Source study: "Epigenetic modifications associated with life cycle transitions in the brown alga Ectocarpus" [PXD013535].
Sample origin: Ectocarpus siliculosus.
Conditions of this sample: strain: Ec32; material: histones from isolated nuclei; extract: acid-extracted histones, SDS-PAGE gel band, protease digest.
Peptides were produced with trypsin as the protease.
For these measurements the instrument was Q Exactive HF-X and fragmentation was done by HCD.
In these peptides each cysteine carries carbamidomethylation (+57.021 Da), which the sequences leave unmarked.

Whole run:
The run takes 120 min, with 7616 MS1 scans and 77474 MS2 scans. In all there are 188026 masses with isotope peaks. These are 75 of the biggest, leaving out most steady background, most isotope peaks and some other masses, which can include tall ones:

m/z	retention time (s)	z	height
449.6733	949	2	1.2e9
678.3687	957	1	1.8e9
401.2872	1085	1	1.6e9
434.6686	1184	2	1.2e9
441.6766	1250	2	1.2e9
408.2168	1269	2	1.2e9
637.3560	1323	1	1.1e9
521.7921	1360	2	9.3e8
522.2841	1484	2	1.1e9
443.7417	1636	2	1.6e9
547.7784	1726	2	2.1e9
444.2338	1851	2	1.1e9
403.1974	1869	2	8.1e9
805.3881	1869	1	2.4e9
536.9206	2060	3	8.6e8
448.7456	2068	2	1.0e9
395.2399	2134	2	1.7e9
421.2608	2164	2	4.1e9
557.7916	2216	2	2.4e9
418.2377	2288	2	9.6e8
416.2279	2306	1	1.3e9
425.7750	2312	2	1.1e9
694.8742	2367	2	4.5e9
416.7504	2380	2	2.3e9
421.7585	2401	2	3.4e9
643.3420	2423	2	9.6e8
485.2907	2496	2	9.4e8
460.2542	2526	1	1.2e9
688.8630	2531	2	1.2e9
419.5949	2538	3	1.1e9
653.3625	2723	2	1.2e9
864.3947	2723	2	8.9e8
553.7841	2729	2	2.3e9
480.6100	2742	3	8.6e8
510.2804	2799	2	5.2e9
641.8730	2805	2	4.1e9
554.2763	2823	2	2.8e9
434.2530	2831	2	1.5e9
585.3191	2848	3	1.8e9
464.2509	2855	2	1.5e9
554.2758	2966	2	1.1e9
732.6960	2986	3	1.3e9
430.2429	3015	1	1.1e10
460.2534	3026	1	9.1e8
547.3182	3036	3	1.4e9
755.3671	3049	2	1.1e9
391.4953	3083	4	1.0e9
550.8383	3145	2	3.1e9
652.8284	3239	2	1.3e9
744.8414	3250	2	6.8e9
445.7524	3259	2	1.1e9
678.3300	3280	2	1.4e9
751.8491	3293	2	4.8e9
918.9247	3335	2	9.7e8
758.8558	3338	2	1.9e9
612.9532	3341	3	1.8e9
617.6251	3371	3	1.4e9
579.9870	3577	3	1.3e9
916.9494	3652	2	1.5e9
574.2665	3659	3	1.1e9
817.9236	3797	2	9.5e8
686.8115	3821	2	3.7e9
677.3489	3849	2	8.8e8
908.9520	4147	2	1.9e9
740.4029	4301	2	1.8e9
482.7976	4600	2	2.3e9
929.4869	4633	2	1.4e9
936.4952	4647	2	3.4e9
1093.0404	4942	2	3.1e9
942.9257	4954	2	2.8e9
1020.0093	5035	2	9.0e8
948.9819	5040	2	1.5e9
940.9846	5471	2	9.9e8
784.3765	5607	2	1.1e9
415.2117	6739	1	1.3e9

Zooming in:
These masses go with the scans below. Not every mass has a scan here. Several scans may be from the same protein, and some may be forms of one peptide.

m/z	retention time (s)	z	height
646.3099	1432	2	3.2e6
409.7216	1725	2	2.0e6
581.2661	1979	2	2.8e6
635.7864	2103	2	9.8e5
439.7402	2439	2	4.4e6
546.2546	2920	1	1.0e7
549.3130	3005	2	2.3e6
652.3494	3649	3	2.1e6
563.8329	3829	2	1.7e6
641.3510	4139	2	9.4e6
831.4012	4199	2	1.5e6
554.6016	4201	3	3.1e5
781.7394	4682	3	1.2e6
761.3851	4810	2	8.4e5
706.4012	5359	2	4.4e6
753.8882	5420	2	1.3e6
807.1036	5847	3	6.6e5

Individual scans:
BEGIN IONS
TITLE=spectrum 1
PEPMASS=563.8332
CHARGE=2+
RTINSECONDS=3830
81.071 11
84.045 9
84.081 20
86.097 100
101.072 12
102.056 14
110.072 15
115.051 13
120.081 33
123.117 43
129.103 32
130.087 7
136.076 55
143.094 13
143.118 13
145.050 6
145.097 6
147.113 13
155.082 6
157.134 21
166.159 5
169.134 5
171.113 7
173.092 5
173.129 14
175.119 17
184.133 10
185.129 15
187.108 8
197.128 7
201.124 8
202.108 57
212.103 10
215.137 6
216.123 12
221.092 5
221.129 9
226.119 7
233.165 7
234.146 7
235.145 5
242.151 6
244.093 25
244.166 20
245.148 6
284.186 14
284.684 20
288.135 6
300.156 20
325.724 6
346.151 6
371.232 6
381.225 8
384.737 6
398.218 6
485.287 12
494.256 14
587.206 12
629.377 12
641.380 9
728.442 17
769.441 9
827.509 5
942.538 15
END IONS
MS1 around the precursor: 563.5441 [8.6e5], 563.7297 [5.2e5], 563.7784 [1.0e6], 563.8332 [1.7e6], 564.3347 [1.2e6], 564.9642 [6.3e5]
Assigned peaks: 175.119 (y1 +R), 629.377 (y5), 728.442 (y6 +V), 827.509 (y7 +V), 942.538 (y8 +D), 185.129 (b2 +LA), 300.156 (b3 +D), 157.134 (a2), 86.097 (immonium L/I)
Proposed sequence: LADVVNNILR
Reliability: 0.99
Source protein: Uncharacterized protein (Esi_0136_0031, D7FJR1)

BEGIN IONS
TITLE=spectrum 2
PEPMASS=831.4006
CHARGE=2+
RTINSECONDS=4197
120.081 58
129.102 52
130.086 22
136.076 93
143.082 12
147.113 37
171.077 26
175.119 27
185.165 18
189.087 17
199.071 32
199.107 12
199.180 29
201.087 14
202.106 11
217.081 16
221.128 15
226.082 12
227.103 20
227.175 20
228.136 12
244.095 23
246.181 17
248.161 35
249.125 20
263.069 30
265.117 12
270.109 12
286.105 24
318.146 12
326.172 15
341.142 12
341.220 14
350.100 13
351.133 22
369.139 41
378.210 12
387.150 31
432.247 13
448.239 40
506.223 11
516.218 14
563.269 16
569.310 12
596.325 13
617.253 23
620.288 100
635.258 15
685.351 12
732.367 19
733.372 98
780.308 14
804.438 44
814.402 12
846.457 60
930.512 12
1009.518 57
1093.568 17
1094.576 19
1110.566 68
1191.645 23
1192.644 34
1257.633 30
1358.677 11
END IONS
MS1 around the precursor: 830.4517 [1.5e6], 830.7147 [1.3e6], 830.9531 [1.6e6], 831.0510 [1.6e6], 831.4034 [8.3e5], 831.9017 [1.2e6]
Assigned peaks: 147.113 (y1 +K), 248.161 (y2 +T), 448.239 (y4 +AE), 563.269 (y5 +D), 620.288 (y6 +G), 733.372 (y7 +L), 846.457 (y8 +I), 1009.518 (y9 +Y), 1110.566 (y10 +T), 1257.633 (y11 +F), 1358.677 (y12 +T), 217.081 (b2 +ES), 129.102 (y1-H2O), 130.086 (y1-NH3), 199.071 (b2-H2O), 286.105 (b3-H2O), 387.150 (b4-H2O), 189.087 (a2), 199.180 (internal IL-CO), 201.087 (internal AE), 221.128 (internal TF-CO), 227.175 (internal IL), 244.095 (internal GDA), 249.125 (internal TF), 265.117 (internal TY), 120.081 (immonium F), 136.076 (immonium Y)
Proposed sequence: ESSTFTYILGDAETK
Reliability: 0.99
Source protein: persulfide dioxygenase (Esi_0059_0004, D8LQ30)

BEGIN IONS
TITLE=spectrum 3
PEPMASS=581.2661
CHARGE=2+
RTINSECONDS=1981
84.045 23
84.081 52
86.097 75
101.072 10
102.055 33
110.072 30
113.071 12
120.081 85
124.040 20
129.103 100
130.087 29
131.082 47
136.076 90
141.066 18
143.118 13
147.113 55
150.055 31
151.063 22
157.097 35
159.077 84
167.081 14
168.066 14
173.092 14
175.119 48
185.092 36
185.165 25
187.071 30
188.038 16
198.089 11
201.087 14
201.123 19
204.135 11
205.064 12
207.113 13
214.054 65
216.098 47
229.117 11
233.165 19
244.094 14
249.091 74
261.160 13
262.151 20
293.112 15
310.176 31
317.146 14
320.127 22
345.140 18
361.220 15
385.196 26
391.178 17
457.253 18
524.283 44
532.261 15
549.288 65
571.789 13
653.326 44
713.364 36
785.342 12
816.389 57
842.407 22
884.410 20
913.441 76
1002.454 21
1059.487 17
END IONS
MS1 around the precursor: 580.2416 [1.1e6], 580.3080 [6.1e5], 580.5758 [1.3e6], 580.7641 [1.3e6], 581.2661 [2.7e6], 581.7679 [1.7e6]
Assigned peaks: 147.113 (y1 +K), 310.176 (y2 +Y), 713.364 (y7), 842.407 (y8 +E), 913.441 (y9 +A), 249.091 (b2 +TM[+15.9949]), 320.127 (b3 +A), 129.103 (y1-H2O), 130.087 (y1-NH3), 185.092 (b2-CH4SO), 244.094 (internal EGG), 84.045 (immonium E-H2O), 84.081 (immonium K-NH3), 102.055 (immonium E), 120.081 (immonium F), 136.076 (immonium Y)
Proposed sequence: TM[+15.9949]AEGGAAFYK
Reliability: 0.99
Source protein: Carnitine/acylcarnitine carrier protein (Esi_0126_0043, D8LDU1)

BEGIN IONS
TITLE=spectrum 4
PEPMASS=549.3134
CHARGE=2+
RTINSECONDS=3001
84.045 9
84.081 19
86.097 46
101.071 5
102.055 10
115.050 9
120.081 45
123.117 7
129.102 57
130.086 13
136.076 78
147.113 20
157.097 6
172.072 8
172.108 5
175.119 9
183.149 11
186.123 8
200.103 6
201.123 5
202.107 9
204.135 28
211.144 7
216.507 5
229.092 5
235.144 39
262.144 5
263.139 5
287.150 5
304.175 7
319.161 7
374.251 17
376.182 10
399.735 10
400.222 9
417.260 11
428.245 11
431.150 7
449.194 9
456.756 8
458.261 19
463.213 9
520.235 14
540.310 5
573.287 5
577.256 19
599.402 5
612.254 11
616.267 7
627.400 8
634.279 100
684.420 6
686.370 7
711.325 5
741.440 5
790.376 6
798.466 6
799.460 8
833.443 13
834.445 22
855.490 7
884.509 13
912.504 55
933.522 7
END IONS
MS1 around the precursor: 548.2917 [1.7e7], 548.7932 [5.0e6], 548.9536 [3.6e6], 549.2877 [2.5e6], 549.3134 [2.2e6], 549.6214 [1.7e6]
Assigned peaks: 147.113 (y1 +K), 262.144 (y2 +D), 458.261 (y4 +PV), 573.287 (y5 +D), 287.150 (y5++), 686.370 (y6 +I), 799.460 (y7 +I), 200.103 (b2 +QA), 129.102 (y1-H2O), 130.086 (y1-NH3), 101.071 (a1), 172.108 (a2), 540.310 (prec-H2O++), 84.045 (immonium Q-NH3), 84.081 (immonium K-NH3), 86.097 (immonium L/I)
Proposed sequence: QAVIIDPVDK
Reliability: 0.99
Source protein: persulfide dioxygenase (Esi_0059_0004, D8LQ30)
Looks chimeric with: FRIPLGGGGGVGGGSGDGK [z=3] - 204.135 (y2), 304.175 (b2), 319.161 (y3), 376.182 (y4), 417.260 (b3), 463.213 (y5), 520.235 (y6), 577.256 (y7), 627.400 (b5), 634.279 (y8), 684.420 (b6), 741.440 (b7), 798.466 (b8), 912.504 (b10)

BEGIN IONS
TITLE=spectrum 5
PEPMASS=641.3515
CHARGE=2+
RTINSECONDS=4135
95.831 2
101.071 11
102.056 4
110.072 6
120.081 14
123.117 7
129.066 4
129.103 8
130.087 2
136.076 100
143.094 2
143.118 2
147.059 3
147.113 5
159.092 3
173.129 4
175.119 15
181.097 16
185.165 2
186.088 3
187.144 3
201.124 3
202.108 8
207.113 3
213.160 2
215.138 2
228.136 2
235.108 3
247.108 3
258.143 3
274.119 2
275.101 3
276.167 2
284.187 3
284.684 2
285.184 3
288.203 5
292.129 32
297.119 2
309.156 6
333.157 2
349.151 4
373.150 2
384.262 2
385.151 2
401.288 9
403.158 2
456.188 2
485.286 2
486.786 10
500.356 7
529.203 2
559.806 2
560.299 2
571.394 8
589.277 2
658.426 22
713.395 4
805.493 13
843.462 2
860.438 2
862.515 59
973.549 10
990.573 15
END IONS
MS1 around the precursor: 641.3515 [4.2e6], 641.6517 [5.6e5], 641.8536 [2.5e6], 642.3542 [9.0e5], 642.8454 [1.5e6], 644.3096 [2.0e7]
Assigned peaks: 175.119 (y1 +R), 288.203 (y2 +L), 401.288 (y3 +L), 500.356 (y4 +V), 571.394 (y5 +A), 658.426 (y6 +S), 805.493 (y7 +F), 862.515 (y8 +G), 990.573 (y9 +Q), 129.066 (b2 +GA), 292.129 (b3 +Y), 384.262 (y3-NH3), 973.549 (y9-NH3), 486.786 (y9-H2O++), 274.119 (b3-H2O), 403.158 (b4-NH3), 101.071 (a2), 185.165 (internal VL-CO), 186.088 (internal QG), 207.113 (internal AY-CO), 213.160 (internal VL), 235.108 (internal AY), 258.143 (internal SAV), 333.157 (internal QGF), 349.151 (internal YQG), 120.081 (immonium F), 136.076 (immonium Y)
Proposed sequence: GAYQGFSAVLLR
Reliability: 0.99
Source protein: Carnitine/acylcarnitine carrier protein (Esi_0126_0043, D8LDU1)

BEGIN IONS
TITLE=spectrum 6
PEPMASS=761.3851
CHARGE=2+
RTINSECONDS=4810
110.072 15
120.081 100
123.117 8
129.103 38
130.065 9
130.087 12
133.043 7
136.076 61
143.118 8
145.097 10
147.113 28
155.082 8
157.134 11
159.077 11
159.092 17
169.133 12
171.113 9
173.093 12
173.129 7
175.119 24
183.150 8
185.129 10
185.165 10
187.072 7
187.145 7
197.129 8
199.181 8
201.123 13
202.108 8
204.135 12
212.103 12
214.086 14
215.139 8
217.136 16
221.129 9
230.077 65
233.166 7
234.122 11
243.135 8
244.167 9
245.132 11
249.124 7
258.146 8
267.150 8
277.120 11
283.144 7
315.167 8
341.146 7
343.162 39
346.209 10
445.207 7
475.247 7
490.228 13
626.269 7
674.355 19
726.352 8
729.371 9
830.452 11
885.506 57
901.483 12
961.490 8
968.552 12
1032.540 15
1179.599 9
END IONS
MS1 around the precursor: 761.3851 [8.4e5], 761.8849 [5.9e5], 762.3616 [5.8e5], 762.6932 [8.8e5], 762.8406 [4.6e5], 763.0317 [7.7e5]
Assigned peaks: 147.113 (y1 +K), 204.135 (y2 +G), 346.209 (y4 +AA), 475.247 (y5 +E), 885.506 (y9), 1032.540 (y10 +M[+15.9949]), 1179.599 (y11 +F), 230.077 (b2 +DN), 343.162 (b3 +L), 490.228 (b4 +F), 129.103 (y1-H2O), 130.087 (y1-NH3), 258.146 (y3-NH3), 315.167 (a3), 120.081 (immonium F)
Proposed sequence: DNLFM[+15.9949]PSLLEAAGK
Reliability: 0.99
Source protein: Sterol-4-alpha-carboxylate 3-dehydrogenase, decarboxylating (Esi_0147_0062, D7FKR6)

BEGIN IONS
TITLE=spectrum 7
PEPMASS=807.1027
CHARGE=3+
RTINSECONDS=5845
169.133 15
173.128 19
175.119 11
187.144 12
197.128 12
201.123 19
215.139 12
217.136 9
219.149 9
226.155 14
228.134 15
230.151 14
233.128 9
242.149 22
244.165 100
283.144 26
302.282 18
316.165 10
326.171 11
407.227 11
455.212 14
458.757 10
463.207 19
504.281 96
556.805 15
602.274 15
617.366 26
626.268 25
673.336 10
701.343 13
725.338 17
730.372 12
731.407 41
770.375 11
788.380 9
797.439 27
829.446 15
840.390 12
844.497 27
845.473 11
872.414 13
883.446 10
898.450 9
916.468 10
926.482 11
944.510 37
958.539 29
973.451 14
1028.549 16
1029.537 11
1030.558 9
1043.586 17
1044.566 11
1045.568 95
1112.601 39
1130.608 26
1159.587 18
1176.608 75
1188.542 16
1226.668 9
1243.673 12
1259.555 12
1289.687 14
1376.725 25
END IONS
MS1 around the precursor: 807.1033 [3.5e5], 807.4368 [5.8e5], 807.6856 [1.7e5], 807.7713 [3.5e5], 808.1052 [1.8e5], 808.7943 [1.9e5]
Assigned peaks: 244.165 (y2 +PK), 407.227 (y3 +Y), 504.281 (y4 +P), 617.366 (y5 +L), 731.407 (y6 +N), 844.497 (y7 +L), 958.539 (y8 +N), 1045.568 (y9 +S), 1176.608 (y10 +M), 1289.687 (y11 +I), 1376.725 (y12 +S), 215.139 (b2 +LT), 797.439 (b7), 944.510 (b8 +F), 1043.586 (b9 +V), 1130.608 (b10 +S), 226.155 (y2-H2O), 1028.549 (y9-NH3), 1159.587 (y10-NH3), 197.128 (b2-H2O), 1112.601 (b10-H2O), 556.805 (b10-H2O++), 1226.668 (b11-NH3), 187.144 (a2), 173.128 (internal SI-CO), 201.123 (internal SI), 228.134 (internal NL), 230.151 (internal TK), 326.171 (internal PVE), 455.212 (internal PVEE)
Proposed sequence: LTKPVEEFVSIMSNLNLPYPK
Reliability: 0.99
Source protein: persulfide dioxygenase (Esi_0059_0004, D8LQ30)

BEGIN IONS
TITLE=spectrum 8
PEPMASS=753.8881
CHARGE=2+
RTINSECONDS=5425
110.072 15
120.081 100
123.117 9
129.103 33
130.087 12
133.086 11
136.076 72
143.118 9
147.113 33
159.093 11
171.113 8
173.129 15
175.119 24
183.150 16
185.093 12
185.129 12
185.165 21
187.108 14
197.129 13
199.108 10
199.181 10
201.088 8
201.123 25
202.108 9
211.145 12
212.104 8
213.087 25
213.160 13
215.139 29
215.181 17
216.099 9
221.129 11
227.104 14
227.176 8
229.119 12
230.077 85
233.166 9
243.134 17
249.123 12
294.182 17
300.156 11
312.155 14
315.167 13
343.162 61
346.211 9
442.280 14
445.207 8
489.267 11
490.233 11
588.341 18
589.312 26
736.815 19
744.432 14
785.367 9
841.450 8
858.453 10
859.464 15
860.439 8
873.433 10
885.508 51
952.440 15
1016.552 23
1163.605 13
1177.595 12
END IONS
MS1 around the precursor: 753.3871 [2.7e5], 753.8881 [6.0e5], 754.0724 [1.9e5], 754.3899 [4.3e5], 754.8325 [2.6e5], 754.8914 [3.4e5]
Assigned peaks: 147.113 (y1 +K), 346.211 (y4 +AAG), 588.341 (y6 +LE), 885.508 (y9 +PSL), 1016.552 (y10 +M), 1163.605 (y11 +F), 230.077 (b2 +DN), 343.162 (b3 +L), 490.233 (b4 +F), 129.103 (y1-H2O), 130.087 (y1-NH3), 187.108 (y2-NH3), 315.167 (a3), 120.081 (immonium F)
Proposed sequence: DNLFMPSLLEAAGK via the M+1 peak
Reliability: 0.99
Source protein: Sterol-4-alpha-carboxylate 3-dehydrogenase, decarboxylating (Esi_0147_0062, D7FKR6)

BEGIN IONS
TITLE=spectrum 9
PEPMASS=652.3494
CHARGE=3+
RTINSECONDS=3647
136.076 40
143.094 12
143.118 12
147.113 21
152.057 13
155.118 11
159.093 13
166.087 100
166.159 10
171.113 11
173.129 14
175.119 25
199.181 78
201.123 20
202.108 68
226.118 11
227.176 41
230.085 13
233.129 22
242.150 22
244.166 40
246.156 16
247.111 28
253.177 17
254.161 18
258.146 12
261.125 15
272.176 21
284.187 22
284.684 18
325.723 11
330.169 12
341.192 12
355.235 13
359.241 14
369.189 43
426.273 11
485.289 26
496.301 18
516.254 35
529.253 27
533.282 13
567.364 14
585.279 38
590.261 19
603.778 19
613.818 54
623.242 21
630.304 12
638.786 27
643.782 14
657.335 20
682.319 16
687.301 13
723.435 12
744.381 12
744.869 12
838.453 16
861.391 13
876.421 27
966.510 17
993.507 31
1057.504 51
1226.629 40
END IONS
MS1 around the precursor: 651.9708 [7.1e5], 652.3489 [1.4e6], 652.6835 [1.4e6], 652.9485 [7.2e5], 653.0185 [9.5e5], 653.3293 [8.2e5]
Assigned peaks: 175.119 (y1 +R), 246.156 (y2 +A), 359.241 (y3 +L), 496.301 (y4 +H), 723.435 (y6 +NL), 838.453 (y7 +D), 966.510 (y8 +Q), 1226.629 (y10 +PY), 613.818 (y10++), 657.335 (y11++ +S), 227.176 (b2 +LL), 355.235 (b4 +AG), 199.181 (a2), 242.150 (internal LAG), 258.146 (internal GIS), 136.076 (immonium Y)
Proposed sequence: LLAGISSSPYQDNLHLAR
Reliability: 0.99
Source protein: Uncharacterized protein (Esi_0020_0045, D8LHU0)

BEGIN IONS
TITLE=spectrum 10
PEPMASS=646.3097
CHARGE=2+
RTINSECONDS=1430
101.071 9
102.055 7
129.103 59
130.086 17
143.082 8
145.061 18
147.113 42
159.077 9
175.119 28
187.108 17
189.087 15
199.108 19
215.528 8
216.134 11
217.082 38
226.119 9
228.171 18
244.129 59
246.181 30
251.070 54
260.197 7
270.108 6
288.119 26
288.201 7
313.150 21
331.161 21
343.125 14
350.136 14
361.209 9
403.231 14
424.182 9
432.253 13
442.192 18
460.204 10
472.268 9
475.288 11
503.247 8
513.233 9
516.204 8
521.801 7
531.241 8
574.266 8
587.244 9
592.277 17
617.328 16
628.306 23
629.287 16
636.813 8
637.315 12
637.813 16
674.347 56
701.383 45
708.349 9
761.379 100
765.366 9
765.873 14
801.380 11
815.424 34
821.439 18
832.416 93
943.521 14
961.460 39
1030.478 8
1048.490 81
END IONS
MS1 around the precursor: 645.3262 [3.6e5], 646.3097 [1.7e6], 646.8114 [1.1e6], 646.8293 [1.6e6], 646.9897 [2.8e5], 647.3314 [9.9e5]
Assigned peaks: 147.113 (y1 +K), 246.181 (y2 +V), 361.209 (y3 +D), 617.328 (y6 +GQA), 674.347 (y7 +G), 761.379 (y8 +S), 832.416 (y9 +A), 961.460 (y10 +E), 1048.490 (y11 +S), 145.061 (b2 +SG), 244.129 (b3 +V), 331.161 (b4 +S), 460.204 (b5 +E), 531.241 (b6 +A), 129.103 (y1-H2O), 130.086 (y1-NH3), 228.171 (y2-H2O), 1030.478 (y11-H2O), 226.119 (b3-H2O), 313.150 (b4-H2O), 442.192 (b5-H2O), 513.233 (b6-H2O), 216.134 (a3), 503.247 (a6), 159.077 (internal AS), 187.108 (internal VS), 189.087 (internal SE-CO), 217.082 (internal SE), 270.108 (internal SEA-H2O), 288.119 (internal SEA), 101.071 (immonium Q), 102.055 (immonium E)
Proposed sequence: SGVSEASGGQADVK
Reliability: 0.99
Source protein: persulfide dioxygenase (Esi_0059_0004, D8LQ30)

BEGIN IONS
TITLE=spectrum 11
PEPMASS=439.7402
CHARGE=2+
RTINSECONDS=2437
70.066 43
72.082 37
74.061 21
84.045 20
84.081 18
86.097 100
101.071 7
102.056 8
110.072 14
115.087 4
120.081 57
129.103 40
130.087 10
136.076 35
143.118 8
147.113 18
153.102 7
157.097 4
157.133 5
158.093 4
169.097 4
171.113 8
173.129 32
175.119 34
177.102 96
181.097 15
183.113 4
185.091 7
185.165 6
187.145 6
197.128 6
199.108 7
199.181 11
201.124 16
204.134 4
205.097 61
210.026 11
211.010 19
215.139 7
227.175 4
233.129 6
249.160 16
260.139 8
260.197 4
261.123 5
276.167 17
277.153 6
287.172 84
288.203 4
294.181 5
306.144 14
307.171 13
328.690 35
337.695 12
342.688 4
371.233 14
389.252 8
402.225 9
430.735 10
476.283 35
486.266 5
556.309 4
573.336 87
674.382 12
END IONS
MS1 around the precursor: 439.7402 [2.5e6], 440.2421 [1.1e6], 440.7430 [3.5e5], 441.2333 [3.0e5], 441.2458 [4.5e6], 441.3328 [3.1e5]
Assigned peaks: 175.119 (y1 +R), 276.167 (y2 +T), 389.252 (y3 +I), 476.283 (y4 +S), 573.336 (y5 +P), 287.172 (y5++), 674.382 (y6 +T), 337.695 (y6++), 205.097 (b2 +GF), 306.144 (b3 +T), 158.093 (y1-NH3), 556.309 (y5-NH3), 328.690 (y6-H2O++), 402.225 (y7-H2O++), 177.102 (a2), 430.735 (prec-H2O++), 157.097 (internal PS-CO), 171.113 (internal TP-CO), 173.129 (internal SI-CO), 181.097 (internal TP-H2O), 183.113 (internal SI-H2O), 185.091 (internal PS), 187.145 (internal IT-CO), 197.128 (internal IT-H2O), 199.108 (internal TP), 201.124 (internal SI), 215.139 (internal IT), 70.066 (immonium P), 74.061 (immonium T), 86.097 (immonium L/I), 120.081 (immonium F)
Proposed sequence: GFTPSITR
Reliability: 0.99
Source protein: Carnitine/acylcarnitine carrier protein (Esi_0126_0043, D8LDU1)

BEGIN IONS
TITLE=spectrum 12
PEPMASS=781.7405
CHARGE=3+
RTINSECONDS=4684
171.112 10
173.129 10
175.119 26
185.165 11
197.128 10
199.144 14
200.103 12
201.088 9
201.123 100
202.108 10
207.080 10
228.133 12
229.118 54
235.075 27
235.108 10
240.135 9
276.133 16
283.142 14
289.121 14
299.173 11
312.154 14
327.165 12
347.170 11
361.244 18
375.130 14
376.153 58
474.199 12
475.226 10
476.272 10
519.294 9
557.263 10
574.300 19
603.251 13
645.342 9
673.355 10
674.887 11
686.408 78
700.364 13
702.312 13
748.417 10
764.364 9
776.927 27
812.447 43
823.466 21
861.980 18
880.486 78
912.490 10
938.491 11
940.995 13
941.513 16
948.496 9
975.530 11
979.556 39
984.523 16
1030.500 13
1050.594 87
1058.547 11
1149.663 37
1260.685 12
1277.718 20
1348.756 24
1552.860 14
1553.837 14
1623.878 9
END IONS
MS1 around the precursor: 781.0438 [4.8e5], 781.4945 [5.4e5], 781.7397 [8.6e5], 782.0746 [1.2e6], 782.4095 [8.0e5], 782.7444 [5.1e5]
Assigned peaks: 361.244 (y3 +TIK), 476.272 (y4 +D), 686.408 (y6 +PL), 823.466 (y7 +H), 880.486 (y8 +G), 979.556 (y9 +V), 1050.594 (y10 +A), 1149.663 (y11 +V), 1277.718 (y12 +Q), 1348.756 (y13 +A), 674.887 (y13++), 748.417 (y14++ +F), 776.927 (y15++ +G), 1623.878 (y16 +A), 812.447 (y16++), 861.980 (y17++ +V), 984.523 (y20++ +SGT), 229.118 (b2 +DI), 376.153 (b3 +M[+15.9949]), 1260.685 (y12-NH3), 975.530 (y20-H2O++), 312.154 (b3-CH4SO), 702.312 (b7-H2O), 201.123 (a2), 171.112 (internal VA), 200.103 (internal AQ), 207.080 (internal M[+15.9949]S-CO), 228.133 (internal QV), 235.075 (internal M[+15.9949]S), 276.133 (internal AGF), 299.173 (internal AQV), 347.170 (internal FAQ)
Proposed sequence: DIM[+15.9949]SGTVAGFAQVAVGHPLDTIK
Reliability: 0.99
Source protein: Carnitine/acylcarnitine carrier protein (Esi_0126_0043, D8LDU1)

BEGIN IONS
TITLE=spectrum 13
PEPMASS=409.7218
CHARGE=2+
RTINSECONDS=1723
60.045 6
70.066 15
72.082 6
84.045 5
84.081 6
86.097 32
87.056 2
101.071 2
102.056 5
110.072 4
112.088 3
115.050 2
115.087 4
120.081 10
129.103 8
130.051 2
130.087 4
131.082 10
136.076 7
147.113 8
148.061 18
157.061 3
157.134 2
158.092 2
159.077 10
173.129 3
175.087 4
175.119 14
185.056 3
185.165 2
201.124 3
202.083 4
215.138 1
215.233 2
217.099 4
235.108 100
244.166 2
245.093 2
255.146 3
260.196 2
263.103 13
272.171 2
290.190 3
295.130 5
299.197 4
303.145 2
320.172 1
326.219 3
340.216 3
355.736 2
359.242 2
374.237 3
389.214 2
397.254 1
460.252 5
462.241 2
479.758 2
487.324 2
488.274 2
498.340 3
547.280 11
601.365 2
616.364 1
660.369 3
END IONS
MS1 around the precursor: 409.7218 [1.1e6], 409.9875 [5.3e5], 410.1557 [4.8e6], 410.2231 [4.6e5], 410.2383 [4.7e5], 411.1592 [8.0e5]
Assigned peaks: 175.119 (y1 +R), 389.214 (y3 +VD), 460.252 (y4 +A), 547.280 (y5 +S), 660.369 (y6 +L), 159.077 (b2 +SA), 158.092 (y1-NH3), 60.045 (a1), 131.082 (a2), 244.166 (a3), 72.082 (immonium V), 86.097 (immonium L/I), 112.088 (immonium R-NH3)
Proposed sequence: SALSAVDR
Reliability: 0.99
Source protein: persulfide dioxygenase (Esi_0059_0004, D8LQ30)

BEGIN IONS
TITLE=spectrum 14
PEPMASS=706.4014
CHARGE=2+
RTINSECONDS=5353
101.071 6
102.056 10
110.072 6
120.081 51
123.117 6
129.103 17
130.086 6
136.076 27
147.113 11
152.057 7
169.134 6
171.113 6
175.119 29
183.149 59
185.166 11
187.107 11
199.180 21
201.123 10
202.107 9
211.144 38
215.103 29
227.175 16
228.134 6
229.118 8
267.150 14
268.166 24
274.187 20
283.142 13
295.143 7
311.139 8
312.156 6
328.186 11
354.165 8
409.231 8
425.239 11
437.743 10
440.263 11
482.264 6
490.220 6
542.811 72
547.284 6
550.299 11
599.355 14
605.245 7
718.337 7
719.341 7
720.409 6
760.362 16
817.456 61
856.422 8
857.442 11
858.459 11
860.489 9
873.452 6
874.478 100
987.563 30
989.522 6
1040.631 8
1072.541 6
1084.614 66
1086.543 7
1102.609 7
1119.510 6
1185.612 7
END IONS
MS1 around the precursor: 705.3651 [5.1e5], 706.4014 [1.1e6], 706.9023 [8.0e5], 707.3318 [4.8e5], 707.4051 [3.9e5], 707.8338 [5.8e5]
Assigned peaks: 175.119 (y1 +R), 274.187 (y2 +V), 550.299 (y4 +FE), 720.409 (y6 +GL), 817.456 (y7 +P), 409.231 (y7++), 874.478 (y8 +G), 437.743 (y8++), 987.563 (y9 +L), 1084.614 (y10 +P), 542.811 (y10++), 599.355 (y11++ +L), 215.103 (b2 +VD), 328.186 (b3 +L), 425.239 (b4 +P), 187.107 (a2), 171.113 (internal LG), 183.149 (internal LP-CO), 201.123 (internal DL-CO), 211.144 (internal LP), 229.118 (internal DL), 268.166 (internal PLG), 102.056 (immonium E), 120.081 (immonium F)
Proposed sequence: VDLPLGPGLFEVR
Reliability: 0.99
Source protein: persulfide dioxygenase (Esi_0059_0004, D8LQ30)

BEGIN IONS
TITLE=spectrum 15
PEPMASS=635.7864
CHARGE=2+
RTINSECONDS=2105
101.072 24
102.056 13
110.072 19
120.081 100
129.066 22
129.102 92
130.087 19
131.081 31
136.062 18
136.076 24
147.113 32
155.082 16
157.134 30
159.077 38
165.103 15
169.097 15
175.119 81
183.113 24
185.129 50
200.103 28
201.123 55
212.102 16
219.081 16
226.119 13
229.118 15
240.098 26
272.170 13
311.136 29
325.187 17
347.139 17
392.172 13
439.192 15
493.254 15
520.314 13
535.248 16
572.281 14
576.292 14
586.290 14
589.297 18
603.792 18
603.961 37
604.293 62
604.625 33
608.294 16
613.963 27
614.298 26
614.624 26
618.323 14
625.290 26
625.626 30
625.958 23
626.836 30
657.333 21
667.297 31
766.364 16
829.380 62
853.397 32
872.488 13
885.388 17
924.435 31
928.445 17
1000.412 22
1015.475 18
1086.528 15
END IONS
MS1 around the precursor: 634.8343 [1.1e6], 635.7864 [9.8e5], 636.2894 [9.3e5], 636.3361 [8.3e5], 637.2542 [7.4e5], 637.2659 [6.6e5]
Assigned peaks: 175.119 (y1 +R), 392.172 (y3 +GC), 667.297 (y5 +FQ), 766.364 (y6 +V), 853.397 (y7 +S), 924.435 (y8 +A), 129.066 (b2 +AG), 200.103 (b3 +A), 347.139 (b4 +M[+15.9949]), 101.072 (a2), 603.792 (prec-CH4SO++), 120.081 (immonium F)
Proposed sequence: AGAM[+15.9949]ASVFQGCR
Reliability: 0.99
Source protein: persulfide dioxygenase (Esi_0059_0004, D8LQ30)

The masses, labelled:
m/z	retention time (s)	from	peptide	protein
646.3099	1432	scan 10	SGVSEASGGQADVK	persulfide dioxygenase (D8LQ30)
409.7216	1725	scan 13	SALSAVDR	persulfide dioxygenase (D8LQ30)
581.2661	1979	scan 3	TM[+15.9949]AEGGAAFYK	Carnitine/acylcarnitine carrier protein (D8LDU1)
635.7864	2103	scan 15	AGAM[+15.9949]ASVFQGCR	persulfide dioxygenase (D8LQ30)
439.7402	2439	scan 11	GFTPSITR	Carnitine/acylcarnitine carrier protein (D8LDU1)
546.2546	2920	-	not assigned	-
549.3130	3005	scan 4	QAVIIDPVDK	persulfide dioxygenase (D8LQ30)
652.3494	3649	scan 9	LLAGISSSPYQDNLHLAR	Uncharacterized protein (D8LHU0)
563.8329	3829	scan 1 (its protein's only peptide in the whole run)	LADVVNNILR	Uncharacterized protein (D7FJR1) (rests on one peptide)
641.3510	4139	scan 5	GAYQGFSAVLLR	Carnitine/acylcarnitine carrier protein (D8LDU1)
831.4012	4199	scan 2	ESSTFTYILGDAETK	persulfide dioxygenase (D8LQ30)
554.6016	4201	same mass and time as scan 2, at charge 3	ESSTFTYILGDAETK	persulfide dioxygenase (D8LQ30)
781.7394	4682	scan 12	DIM[+15.9949]SGTVAGFAQVAVGHPLDTIK	Carnitine/acylcarnitine carrier protein (D8LDU1)
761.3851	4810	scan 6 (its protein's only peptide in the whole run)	DNLFM[+15.9949]PSLLEAAGK	Sterol-4-alpha-carboxylate 3-dehydrogenase, decarboxylating (D7FKR6) (rests on one peptide)
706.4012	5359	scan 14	VDLPLGPGLFEVR	persulfide dioxygenase (D8LQ30)
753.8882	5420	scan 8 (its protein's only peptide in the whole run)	DNLFMPSLLEAAGK via the M+1 peak	Sterol-4-alpha-carboxylate 3-dehydrogenase, decarboxylating (D7FKR6) (rests on one peptide)
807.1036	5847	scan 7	LTKPVEEFVSIMSNLNLPYPK	persulfide dioxygenase (D8LQ30)

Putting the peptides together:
- Scans 2, 4, 7, 10, 13, 14 and 15: 7 peptides of persulfide dioxygenase (Esi_0059_0004, D8LQ30). These scans cover residues 58-78, 96-107, 158-182, 227-240 and 342-362 of its 390 residues.
- Scans 3, 5, 11 and 12: 4 peptides of Carnitine/acylcarnitine carrier protein (Esi_0126_0043, D8LDU1). These scans cover residues 13-35, 159-170 and 248-266 of its 286 residues.